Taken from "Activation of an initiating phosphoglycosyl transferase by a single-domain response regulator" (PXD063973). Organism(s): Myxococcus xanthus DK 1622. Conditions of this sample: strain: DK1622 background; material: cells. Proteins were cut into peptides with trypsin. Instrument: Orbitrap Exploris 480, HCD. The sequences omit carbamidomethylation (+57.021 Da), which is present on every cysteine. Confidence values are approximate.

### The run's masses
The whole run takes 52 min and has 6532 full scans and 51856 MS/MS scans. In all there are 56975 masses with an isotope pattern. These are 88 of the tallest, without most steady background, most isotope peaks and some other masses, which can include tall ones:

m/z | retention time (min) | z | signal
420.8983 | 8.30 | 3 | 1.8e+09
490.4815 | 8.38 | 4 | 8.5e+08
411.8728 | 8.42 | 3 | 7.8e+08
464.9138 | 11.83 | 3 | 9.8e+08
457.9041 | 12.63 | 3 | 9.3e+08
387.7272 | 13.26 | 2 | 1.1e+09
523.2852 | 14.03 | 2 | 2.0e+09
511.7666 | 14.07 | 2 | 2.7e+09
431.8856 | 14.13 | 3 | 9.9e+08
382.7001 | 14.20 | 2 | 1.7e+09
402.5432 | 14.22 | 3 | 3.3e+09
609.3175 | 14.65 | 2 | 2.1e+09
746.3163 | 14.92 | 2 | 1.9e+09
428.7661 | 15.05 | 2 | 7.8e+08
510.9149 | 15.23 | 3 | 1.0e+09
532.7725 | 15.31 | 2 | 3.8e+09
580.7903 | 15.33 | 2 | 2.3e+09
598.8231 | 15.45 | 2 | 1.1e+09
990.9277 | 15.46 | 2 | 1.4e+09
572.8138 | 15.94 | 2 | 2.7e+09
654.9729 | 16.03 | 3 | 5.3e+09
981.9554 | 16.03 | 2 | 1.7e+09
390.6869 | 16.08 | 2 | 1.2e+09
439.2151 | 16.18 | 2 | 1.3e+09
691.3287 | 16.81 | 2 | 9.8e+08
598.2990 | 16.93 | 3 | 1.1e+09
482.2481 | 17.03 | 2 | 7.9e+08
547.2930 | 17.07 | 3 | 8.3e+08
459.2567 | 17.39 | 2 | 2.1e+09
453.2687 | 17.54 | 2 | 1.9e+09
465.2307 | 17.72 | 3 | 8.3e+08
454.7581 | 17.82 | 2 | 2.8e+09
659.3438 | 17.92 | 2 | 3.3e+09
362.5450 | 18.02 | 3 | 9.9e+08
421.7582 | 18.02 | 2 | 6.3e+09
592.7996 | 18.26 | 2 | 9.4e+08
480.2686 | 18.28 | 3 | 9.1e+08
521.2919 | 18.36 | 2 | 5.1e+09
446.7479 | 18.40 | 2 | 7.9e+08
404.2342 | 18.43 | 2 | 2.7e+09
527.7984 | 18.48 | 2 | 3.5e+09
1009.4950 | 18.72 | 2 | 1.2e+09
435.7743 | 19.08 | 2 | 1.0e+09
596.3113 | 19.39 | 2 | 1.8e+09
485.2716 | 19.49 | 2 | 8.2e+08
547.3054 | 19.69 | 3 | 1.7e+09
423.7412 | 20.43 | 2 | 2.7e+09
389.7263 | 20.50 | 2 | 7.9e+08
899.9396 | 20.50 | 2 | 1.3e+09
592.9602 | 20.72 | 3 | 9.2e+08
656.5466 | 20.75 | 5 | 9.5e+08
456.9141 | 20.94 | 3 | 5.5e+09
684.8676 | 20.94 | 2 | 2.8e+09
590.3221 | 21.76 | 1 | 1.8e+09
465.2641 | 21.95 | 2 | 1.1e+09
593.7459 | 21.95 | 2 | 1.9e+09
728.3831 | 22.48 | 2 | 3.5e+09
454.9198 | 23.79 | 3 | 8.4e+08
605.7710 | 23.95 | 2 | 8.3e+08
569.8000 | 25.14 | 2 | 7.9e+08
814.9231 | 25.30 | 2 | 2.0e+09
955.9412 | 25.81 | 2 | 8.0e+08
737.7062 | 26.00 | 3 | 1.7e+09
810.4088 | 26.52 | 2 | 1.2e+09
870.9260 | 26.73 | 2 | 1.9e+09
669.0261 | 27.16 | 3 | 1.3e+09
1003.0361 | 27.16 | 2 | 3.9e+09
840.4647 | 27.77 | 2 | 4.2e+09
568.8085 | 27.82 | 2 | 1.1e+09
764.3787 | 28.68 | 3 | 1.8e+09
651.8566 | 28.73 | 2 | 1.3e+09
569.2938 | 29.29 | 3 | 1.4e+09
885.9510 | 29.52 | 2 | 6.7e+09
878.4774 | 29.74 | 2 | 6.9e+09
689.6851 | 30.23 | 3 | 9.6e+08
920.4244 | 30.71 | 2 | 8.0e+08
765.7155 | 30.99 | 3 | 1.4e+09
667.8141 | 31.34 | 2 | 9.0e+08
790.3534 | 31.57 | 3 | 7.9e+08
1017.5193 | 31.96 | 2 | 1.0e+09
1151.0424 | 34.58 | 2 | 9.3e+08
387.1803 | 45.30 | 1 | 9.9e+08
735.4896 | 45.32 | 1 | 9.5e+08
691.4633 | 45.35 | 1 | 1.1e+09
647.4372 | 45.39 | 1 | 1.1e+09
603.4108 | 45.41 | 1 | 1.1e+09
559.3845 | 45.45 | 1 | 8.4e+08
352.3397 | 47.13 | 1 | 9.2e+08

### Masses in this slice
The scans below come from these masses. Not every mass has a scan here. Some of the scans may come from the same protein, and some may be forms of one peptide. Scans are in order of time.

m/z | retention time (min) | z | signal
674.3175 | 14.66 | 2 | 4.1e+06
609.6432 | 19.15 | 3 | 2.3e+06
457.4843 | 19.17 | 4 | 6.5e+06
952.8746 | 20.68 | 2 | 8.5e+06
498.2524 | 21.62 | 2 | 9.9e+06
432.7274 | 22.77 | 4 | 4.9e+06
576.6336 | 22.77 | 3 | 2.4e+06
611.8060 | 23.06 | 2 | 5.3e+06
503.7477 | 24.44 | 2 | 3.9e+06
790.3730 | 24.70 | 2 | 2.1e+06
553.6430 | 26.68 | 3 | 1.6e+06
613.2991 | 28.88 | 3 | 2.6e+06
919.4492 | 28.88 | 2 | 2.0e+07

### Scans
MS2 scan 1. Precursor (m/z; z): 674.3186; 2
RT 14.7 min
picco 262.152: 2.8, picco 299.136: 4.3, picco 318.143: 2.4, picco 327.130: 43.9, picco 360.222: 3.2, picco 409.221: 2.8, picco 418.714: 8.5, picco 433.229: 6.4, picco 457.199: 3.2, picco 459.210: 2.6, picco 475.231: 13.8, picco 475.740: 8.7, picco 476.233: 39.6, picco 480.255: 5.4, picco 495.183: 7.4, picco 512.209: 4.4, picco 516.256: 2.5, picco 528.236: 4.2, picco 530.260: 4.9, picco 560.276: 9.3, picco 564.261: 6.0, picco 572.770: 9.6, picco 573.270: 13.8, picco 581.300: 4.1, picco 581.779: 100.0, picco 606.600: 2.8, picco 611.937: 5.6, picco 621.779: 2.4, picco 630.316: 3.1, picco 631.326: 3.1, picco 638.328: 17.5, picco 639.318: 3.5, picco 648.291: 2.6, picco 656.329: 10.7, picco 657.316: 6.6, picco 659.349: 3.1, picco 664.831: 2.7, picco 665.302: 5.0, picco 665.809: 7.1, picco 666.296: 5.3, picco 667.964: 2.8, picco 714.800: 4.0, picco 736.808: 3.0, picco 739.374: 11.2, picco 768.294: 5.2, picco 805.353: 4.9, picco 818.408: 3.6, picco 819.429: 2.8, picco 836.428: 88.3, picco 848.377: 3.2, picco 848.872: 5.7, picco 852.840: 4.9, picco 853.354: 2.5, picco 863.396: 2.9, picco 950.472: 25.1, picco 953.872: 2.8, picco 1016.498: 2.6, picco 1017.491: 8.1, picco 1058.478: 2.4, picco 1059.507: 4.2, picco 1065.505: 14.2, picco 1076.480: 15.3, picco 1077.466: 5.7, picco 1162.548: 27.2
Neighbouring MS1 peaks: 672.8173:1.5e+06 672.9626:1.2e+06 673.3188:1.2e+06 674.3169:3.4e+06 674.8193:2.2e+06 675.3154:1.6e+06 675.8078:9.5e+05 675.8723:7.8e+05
Assignment: ANPDNPTGTAFSR
Certainty: secure
Next best: none
Assignments:
- y2, 262.152
- y3, 409.221
- y4, 480.255
- y5, 581.300
- y6, 638.328
- y7, 739.374
- y8, 836.428
- y8++, 418.714
- y9, 950.472
- y9++, 475.740
- y10, 1065.505
- y11, 1162.548
- y11++, 581.779
- b5, 512.209
- y8-H2O, 818.408
- y11-H2O++, 572.770
- y11-NH3++, 573.270
- b5-NH3, 495.183
- precursor-NH3++, 665.809
- internal-NPD, 327.130

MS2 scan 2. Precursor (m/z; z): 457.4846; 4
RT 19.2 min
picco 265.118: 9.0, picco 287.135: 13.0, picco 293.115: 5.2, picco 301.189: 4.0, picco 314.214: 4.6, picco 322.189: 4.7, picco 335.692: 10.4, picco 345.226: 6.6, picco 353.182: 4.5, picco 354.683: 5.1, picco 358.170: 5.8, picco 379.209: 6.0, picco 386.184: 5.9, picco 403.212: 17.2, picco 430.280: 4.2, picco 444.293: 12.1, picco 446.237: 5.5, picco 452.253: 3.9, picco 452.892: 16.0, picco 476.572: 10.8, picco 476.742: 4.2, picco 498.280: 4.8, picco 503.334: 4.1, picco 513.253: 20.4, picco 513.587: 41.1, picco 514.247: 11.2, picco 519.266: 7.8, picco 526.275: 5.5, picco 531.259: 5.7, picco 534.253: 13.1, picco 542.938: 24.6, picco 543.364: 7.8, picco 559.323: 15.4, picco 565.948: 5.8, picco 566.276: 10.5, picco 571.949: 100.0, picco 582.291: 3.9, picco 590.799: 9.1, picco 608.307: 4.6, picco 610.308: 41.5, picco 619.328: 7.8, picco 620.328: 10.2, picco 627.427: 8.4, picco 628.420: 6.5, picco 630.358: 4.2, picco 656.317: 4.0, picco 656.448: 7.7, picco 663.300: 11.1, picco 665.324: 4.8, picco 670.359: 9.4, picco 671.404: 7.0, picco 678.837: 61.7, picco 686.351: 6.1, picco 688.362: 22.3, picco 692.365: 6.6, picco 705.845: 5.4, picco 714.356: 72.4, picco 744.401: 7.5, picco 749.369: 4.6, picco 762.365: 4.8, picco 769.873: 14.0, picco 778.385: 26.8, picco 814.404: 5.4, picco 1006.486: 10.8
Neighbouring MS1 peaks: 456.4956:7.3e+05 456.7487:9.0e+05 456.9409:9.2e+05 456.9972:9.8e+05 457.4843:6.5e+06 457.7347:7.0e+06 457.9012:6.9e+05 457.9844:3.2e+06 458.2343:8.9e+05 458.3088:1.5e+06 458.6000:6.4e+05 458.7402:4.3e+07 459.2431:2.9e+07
Assignment: ISAQAHGRPFVEMPMR
Certainty: secure
Next best: none
Assignments:
- y3, 403.212
- y4, 534.253
- y5, 663.300
- y6, 762.365
- y8, 1006.486
- y10++, 610.308
- y11++, 678.837
- y11+++, 452.892
- y12++, 714.356
- y12+++, 476.572
- y13++, 778.385
- y14+++, 542.938
- y15+++, 571.949
- y3-NH3, 386.184
- y12-NH3++, 705.845
- y13-NH3++, 769.873
- internal-SAQ, 287.135
- internal-SAQA, 358.170

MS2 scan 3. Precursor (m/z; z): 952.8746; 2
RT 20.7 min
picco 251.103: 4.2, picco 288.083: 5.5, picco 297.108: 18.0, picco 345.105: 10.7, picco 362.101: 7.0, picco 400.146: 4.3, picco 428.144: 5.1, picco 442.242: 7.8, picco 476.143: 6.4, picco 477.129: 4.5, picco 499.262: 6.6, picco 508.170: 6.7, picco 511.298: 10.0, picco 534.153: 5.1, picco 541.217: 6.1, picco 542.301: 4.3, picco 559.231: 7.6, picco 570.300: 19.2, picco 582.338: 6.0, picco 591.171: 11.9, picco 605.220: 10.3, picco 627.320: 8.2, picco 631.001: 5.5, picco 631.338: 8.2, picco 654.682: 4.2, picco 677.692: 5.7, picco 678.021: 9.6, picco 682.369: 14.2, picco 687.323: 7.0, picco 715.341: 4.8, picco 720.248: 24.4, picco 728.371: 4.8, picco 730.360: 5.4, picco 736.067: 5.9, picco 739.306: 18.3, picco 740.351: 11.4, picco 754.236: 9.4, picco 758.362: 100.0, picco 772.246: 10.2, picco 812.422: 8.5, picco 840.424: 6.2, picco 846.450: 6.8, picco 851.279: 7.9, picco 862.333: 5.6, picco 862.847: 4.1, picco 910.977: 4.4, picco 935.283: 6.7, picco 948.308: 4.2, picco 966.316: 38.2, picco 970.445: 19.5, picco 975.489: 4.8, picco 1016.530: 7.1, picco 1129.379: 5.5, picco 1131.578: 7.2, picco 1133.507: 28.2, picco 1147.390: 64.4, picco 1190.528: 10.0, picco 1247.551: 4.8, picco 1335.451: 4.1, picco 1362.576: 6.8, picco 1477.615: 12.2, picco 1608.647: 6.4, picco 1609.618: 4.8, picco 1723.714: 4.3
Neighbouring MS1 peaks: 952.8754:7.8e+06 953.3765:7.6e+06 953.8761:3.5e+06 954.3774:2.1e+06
Assignment: AKGGGAGAGMPDYGGDDMDY
Certainty: secure
Next best: none
Assignments:
- y2, 297.108
- y7, 772.246
- y10, 1147.390
- y12, 1335.451
- b6, 442.242
- b7, 499.262
- b8, 570.300
- b9, 627.320
- b10, 758.362
- b12, 970.445
- b13, 1133.507
- b14, 1190.528
- b15, 1247.551
- b16, 1362.576
- b17, 1477.615
- b17++, 739.306
- b18, 1608.647
- b19++, 862.333
- y7-H2O, 754.236
- y10-H2O, 1129.379
- b10-H2O, 740.351
- a8, 542.301
- internal-GDD, 288.083
- internal-GGDD, 345.105
- internal-DDM, 362.101
- internal-DDMD, 477.129
- internal-PDYGGD, 605.220

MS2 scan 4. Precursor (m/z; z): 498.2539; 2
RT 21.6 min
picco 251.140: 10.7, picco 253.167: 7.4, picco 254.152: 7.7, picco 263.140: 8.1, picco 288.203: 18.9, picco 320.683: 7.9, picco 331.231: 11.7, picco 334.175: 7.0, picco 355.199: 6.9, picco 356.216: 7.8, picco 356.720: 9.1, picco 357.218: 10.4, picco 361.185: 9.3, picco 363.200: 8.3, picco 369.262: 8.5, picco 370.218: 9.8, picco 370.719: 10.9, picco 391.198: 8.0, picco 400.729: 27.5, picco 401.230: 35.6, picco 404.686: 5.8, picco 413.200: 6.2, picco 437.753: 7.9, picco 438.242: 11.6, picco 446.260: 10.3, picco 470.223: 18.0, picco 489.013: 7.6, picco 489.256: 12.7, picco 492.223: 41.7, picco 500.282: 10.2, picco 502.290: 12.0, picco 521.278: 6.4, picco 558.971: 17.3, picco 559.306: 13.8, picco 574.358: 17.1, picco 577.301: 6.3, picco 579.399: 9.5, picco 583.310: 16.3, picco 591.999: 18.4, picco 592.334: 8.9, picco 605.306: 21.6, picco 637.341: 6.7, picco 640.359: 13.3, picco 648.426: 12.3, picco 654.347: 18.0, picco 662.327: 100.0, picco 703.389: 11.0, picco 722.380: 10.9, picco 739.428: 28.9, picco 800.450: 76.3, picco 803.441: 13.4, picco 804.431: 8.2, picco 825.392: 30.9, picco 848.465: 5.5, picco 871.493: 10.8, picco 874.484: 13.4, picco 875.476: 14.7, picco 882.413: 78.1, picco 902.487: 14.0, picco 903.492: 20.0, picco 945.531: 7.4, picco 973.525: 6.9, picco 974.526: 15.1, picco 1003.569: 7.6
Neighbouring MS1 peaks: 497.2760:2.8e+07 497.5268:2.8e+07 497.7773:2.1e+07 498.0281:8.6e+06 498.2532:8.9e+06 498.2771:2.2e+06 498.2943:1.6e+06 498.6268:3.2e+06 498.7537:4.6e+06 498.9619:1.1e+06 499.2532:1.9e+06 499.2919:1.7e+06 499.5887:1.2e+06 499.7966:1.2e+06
Assignment: LGYGIMDAR
Certainty: secure
Next best: none
Assignments:
- y3, 361.185
- y4, 492.223
- y5, 605.306
- y6, 662.327
- y7, 825.392
- y7++, 413.200
- y8, 882.413
- b3, 334.175
- b4, 391.198
- y7-NH3++, 404.686
- a4, 363.200
Likely interfering peptide: NVVIRPLCYAPEKDIAK, charge 4, m/z 497.28; its peaks: y3 331.231, y4 446.260, y5 574.358, y7 800.450, y8 871.493

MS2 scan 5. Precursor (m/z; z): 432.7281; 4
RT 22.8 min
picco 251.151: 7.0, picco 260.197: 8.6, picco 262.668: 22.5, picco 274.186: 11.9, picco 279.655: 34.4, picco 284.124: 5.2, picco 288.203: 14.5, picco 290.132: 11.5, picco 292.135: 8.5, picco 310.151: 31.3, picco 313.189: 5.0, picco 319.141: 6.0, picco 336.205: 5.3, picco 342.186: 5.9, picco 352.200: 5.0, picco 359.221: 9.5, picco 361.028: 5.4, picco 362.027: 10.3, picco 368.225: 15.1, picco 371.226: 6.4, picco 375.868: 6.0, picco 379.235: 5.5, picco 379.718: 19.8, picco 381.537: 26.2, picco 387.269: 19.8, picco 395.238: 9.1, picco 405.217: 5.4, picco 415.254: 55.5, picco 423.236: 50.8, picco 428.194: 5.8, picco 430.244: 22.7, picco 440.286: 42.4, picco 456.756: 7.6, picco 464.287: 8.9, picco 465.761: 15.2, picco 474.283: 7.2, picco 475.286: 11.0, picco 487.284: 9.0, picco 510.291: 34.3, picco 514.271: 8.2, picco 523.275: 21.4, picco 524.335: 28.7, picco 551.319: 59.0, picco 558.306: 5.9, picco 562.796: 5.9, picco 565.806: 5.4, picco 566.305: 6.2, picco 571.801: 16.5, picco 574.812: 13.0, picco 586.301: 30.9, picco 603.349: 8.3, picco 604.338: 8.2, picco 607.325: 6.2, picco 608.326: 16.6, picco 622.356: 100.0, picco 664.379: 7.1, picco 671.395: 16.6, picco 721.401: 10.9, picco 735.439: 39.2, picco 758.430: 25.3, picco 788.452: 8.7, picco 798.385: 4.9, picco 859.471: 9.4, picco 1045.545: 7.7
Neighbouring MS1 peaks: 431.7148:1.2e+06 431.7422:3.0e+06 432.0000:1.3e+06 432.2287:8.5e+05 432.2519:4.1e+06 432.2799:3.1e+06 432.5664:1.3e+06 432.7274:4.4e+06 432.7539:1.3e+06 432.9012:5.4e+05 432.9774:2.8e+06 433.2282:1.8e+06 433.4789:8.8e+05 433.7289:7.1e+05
Assignment: ATHLYPDATSFHLVR
Certainty: secure
Next best: none
Assignments:
- y2, 274.186
- y3, 387.269
- y4, 524.335
- y4++, 262.668
- y5, 671.395
- y5++, 336.205
- y6, 758.430
- y6++, 379.718
- y7, 859.471
- y7++, 430.244
- y8++, 465.761
- y9, 1045.545
- y9++, 523.275
- y10++, 571.801
- y10+++, 381.537
- b3, 310.151
- b4, 423.236
- b5, 586.301
- b6++, 342.186
- b7, 798.385
- y8-H2O++, 456.756
- y9-H2O++, 514.271
- y10-H2O++, 562.796
- b3-H2O, 292.135
- b4-H2O, 405.217
- a4, 395.238
- a5, 558.306
- internal-HL, 251.151
- internal-PDA, 284.124
- internal-THL, 352.200

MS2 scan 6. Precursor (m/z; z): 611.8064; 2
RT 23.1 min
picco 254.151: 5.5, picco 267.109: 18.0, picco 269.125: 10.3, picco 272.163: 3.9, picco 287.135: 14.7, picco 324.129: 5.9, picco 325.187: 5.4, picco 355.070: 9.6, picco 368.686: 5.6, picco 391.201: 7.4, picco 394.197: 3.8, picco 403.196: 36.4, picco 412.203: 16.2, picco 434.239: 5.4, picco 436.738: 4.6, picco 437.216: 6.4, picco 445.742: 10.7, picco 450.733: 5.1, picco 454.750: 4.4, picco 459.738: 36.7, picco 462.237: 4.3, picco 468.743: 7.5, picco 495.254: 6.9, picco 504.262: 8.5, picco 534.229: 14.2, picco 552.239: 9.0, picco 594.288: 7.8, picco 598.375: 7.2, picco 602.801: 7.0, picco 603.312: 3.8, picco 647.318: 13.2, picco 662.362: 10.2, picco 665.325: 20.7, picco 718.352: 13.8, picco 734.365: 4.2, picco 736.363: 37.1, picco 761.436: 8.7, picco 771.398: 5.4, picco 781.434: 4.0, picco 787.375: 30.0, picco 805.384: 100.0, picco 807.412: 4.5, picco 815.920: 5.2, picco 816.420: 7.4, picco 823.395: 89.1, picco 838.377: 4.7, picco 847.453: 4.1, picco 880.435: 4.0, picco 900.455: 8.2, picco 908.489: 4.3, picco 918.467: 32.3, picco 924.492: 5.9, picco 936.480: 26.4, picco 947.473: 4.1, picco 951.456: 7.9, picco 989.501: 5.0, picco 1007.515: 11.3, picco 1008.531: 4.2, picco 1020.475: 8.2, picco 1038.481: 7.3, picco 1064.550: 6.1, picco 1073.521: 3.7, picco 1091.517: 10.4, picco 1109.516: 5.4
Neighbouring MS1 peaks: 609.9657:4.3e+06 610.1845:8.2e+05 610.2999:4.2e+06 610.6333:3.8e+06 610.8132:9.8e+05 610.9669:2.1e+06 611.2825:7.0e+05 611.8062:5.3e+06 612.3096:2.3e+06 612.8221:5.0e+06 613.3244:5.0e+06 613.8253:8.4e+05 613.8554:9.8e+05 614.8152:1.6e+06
Assignment: unassigned

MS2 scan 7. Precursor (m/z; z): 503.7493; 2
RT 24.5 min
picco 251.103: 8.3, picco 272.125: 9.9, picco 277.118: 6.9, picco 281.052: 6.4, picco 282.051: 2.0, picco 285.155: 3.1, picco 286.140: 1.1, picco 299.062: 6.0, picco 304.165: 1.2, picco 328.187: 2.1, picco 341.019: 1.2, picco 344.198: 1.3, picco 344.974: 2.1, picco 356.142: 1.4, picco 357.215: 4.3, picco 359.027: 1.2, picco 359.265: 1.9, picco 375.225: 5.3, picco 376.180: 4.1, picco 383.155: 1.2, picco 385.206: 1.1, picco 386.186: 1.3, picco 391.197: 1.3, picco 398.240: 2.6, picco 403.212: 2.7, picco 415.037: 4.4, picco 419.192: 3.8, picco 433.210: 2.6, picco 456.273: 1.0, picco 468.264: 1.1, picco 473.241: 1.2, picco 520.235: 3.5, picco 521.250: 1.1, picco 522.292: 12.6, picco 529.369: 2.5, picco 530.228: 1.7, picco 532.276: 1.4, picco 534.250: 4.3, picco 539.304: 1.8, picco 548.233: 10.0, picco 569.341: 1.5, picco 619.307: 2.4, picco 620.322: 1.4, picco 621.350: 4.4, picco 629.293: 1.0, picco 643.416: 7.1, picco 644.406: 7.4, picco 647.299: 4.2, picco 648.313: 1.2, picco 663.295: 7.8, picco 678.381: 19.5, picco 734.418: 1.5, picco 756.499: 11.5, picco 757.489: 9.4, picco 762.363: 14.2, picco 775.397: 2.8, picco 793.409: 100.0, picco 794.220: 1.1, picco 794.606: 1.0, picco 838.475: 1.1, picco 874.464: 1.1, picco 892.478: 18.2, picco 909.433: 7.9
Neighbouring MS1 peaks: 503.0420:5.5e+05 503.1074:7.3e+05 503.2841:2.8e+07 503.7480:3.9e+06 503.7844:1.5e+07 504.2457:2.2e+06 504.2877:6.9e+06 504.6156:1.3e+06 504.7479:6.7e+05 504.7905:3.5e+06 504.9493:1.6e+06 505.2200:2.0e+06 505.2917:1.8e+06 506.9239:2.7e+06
Against scan 2, the neutral mass is about 820.43 Da lighter. The peaks in common include that scan's y3, y4, y5 and y6.
Assignment: PFVEMPMR
Certainty: favoured
Next best: none
Assignments:
- y3, 403.212
- y4, 534.250
- y5, 663.295
- y6, 762.363
- y7, 909.433
- b3, 344.198
- b4, 473.241
- y3-NH3, 386.186

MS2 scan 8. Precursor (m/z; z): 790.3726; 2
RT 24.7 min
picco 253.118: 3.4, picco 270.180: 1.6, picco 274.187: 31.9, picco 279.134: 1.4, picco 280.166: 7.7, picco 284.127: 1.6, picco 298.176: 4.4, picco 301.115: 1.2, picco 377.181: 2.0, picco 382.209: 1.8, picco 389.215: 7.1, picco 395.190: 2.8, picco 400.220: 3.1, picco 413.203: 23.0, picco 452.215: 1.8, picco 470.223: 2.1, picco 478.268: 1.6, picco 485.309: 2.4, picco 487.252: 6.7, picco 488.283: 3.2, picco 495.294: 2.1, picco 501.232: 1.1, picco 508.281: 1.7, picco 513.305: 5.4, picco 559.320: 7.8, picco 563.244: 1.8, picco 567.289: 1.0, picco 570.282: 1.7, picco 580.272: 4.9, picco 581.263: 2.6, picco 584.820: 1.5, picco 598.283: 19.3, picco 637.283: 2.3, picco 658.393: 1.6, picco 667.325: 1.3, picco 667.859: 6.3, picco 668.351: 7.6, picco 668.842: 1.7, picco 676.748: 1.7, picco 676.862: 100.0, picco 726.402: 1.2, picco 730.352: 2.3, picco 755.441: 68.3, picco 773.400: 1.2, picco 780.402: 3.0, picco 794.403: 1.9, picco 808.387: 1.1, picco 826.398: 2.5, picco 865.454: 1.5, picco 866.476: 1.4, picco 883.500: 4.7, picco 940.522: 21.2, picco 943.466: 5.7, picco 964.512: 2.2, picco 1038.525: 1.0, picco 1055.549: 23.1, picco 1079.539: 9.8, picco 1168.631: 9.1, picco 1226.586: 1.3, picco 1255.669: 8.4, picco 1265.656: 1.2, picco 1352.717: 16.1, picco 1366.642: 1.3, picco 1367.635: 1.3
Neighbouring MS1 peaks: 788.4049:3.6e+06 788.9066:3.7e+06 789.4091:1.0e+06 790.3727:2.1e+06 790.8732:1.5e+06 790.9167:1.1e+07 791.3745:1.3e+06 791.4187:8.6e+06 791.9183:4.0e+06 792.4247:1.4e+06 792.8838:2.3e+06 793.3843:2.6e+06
Assignment: NVSGATHLYPDATSF
Certainty: favoured
Next best: none
Assignments:
- y2, 253.118
- y6, 637.283
- y13, 1366.642
- b7, 667.325
- b8, 780.402
- b9, 943.466
- b12, 1226.586
- b3-NH3, 284.127
- y13 13C, 1367.635

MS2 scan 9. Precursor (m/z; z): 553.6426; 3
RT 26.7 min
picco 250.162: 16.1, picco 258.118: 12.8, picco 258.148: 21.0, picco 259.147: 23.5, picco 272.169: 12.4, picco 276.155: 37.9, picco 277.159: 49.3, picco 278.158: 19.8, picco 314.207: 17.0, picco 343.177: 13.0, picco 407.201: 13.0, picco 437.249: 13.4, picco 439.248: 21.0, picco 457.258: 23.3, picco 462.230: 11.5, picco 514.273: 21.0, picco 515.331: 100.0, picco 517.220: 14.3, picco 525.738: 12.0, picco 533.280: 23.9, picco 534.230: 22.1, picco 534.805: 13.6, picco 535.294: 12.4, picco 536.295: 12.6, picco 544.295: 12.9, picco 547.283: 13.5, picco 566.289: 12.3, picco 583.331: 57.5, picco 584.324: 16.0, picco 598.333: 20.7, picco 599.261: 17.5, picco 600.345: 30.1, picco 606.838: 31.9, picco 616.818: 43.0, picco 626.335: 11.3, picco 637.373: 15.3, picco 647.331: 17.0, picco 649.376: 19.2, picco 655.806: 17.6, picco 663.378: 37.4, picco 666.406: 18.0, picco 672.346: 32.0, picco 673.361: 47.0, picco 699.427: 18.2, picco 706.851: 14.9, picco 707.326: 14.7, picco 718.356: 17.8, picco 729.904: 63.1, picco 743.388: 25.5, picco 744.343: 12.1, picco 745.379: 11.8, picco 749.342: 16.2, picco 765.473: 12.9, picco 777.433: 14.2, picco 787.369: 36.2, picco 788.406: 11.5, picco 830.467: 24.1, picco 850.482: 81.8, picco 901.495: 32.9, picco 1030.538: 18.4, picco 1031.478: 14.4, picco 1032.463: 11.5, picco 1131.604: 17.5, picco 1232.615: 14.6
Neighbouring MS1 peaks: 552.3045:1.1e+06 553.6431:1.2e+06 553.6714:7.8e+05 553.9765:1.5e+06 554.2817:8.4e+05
Assignment: SLLLTTEAMVAERPK
Certainty: secure
Next best: none
Assignments:
- y5, 600.345
- y6, 699.427
- y7, 830.467
- y8, 901.495
- y9, 1030.538
- y10, 1131.604
- y10++, 566.289
- y11, 1232.615
- y11++, 616.818
- y12++, 673.361
- y13++, 729.904
- b3, 314.207
- y5-NH3, 583.331
- y14-H2O++, 777.433

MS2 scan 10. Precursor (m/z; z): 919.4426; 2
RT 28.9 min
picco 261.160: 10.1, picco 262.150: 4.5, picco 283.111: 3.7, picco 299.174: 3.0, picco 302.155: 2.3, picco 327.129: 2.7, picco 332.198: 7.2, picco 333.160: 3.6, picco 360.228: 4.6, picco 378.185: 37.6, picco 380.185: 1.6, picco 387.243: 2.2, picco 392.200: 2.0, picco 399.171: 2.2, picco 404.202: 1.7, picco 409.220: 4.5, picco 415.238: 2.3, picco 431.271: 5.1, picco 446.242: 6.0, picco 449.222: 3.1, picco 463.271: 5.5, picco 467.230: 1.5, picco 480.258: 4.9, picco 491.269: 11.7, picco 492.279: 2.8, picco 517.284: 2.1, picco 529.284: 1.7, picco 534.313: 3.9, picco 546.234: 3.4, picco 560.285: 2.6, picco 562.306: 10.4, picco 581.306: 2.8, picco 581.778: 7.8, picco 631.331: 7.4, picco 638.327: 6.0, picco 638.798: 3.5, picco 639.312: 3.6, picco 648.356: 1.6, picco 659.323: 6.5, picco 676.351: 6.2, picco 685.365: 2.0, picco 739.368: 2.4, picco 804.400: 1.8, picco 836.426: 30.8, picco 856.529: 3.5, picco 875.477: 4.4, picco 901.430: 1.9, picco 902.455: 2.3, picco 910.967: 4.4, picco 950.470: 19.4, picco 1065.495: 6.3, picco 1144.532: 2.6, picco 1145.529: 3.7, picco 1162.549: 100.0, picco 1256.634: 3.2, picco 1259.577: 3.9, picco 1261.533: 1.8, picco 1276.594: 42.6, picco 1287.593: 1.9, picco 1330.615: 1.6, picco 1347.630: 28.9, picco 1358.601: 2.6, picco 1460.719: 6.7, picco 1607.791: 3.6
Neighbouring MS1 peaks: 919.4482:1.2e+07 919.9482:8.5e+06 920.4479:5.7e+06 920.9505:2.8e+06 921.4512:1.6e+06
Compared with scan 1, this peptide measures about 490.25 Da heavier. The peaks in common include that scan's y5, y6, y7, y8, y9, y10, y11 and y11++.
Assignment: MVFLANPDNPTGTAFSR
Certainty: probable
Next best: none
Assignments:
- y2, 262.150
- y3, 409.220
- y4, 480.258
- y5, 581.306
- y6, 638.327
- y7, 739.368
- y8, 836.426
- y9, 950.470
- y10, 1065.495
- y11, 1162.549
- y11++, 581.778
- y12, 1276.594
- y12++, 638.798
- y13, 1347.630
- y14, 1460.719
- y15, 1607.791
- y15++, 804.400
- b3, 378.185
- b4, 491.269
- b5, 562.306
- b6, 676.351
- y9-NH3++, 467.230
- y11-H2O, 1144.532
- y11-NH3, 1145.529
- y12-NH3, 1259.577
- y13-NH3, 1330.615
- b6-NH3, 659.323
- a4, 463.271
- a5, 534.313
- a6, 648.356
- internal-FL, 261.160
- internal-LAN, 299.174
- internal-NPD, 327.129
- internal-FLA, 332.198
- internal-VFL, 360.228
- internal-FLAN, 446.242

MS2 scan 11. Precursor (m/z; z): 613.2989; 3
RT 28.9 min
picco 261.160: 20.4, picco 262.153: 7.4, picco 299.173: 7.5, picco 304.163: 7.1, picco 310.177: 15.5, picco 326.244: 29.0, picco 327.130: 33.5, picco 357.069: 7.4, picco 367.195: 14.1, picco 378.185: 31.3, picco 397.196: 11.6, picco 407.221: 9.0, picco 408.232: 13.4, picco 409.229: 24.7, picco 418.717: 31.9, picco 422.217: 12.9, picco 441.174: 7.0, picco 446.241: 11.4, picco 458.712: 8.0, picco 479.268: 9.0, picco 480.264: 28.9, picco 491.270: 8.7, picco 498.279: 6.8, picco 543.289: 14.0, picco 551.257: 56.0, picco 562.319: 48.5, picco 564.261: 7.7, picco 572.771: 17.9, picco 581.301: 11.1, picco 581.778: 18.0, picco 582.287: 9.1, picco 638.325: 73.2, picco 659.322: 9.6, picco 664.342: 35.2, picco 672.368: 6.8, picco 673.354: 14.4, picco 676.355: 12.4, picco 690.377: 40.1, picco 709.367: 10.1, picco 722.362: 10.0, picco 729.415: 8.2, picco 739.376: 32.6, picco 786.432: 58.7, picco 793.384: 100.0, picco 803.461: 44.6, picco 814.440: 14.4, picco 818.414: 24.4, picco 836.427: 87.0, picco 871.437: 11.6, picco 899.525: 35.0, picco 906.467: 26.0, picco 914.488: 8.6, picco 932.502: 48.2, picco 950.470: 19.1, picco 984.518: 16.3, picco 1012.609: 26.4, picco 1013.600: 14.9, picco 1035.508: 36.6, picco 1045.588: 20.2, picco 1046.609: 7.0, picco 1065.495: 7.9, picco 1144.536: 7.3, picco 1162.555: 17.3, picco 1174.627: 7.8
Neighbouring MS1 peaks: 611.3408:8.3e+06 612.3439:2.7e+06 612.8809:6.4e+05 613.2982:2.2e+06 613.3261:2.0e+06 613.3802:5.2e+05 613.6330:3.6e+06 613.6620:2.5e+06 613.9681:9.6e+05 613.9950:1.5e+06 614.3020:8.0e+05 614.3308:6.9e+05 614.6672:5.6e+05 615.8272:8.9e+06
The same neutral mass as scan 10, at another charge and at about the same time. The peaks in common include that scan's y5, y6, y7, y8, y9, y10, y11 and y11++.
Assignment: MVFLANPDNPTGTAFSR
Certainty: secure
Next best: none
Assignments:
- y2, 262.153
- y4, 480.264
- y5, 581.301
- y6, 638.325
- y7, 739.376
- y8, 836.427
- y8++, 418.717
- y9, 950.470
- y10, 1065.495
- y11, 1162.555
- y11++, 581.778
- b3, 378.185
- b4, 491.270
- b6, 676.355
- y8-H2O, 818.414
- y11-H2O, 1144.536
- y11-H2O++, 572.771
- b6-NH3, 659.322
- internal-LAN, 299.173
- internal-NPD, 327.130
- internal-NPDN, 441.174
- internal-FLAN, 446.241

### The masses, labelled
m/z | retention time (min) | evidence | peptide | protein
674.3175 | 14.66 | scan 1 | ANPDNPTGTAFSR | hisC
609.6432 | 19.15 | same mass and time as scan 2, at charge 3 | ISAQAHGRPFVEMPMR | hisC
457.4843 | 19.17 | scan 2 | ISAQAHGRPFVEMPMR | hisC
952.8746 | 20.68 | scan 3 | AKGGGAGAGMPDYGGDDMDY | groEL1
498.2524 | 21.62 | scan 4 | LGYGIMDAR | hisC
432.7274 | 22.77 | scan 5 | ATHLYPDATSFHLVR | hisC
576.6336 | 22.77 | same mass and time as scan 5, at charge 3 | ATHLYPDATSFHLVR | hisC
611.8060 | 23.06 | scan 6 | unlabelled | -
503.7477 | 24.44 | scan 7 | PFVEMPMR (uncertain) | hisC, if the peptide is right
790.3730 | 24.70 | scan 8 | NVSGATHLYPDATSF (uncertain) | hisC, if the peptide is right
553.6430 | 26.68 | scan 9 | SLLLTTEAMVAERPK | groEL1
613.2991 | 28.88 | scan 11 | MVFLANPDNPTGTAFSR | hisC
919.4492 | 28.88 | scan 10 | MVFLANPDNPTGTAFSR | hisC

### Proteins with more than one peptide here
- Scans 1, 2, 4, 5, 10 and 11: 5 peptides of Histidinol-phosphate aminotransferase (hisC, Q1D556). These scans cover residues 59-73, 122-137, 157-173 and 234-242 of its 363 residues. Scans 7 and 8 may belong here too.
- Scans 3 and 9: 2 peptides of Chaperonin GroEL 1 (groEL1, Q1D3Y5). These scans cover residues 511-525 and 528-547 of its 547 residues.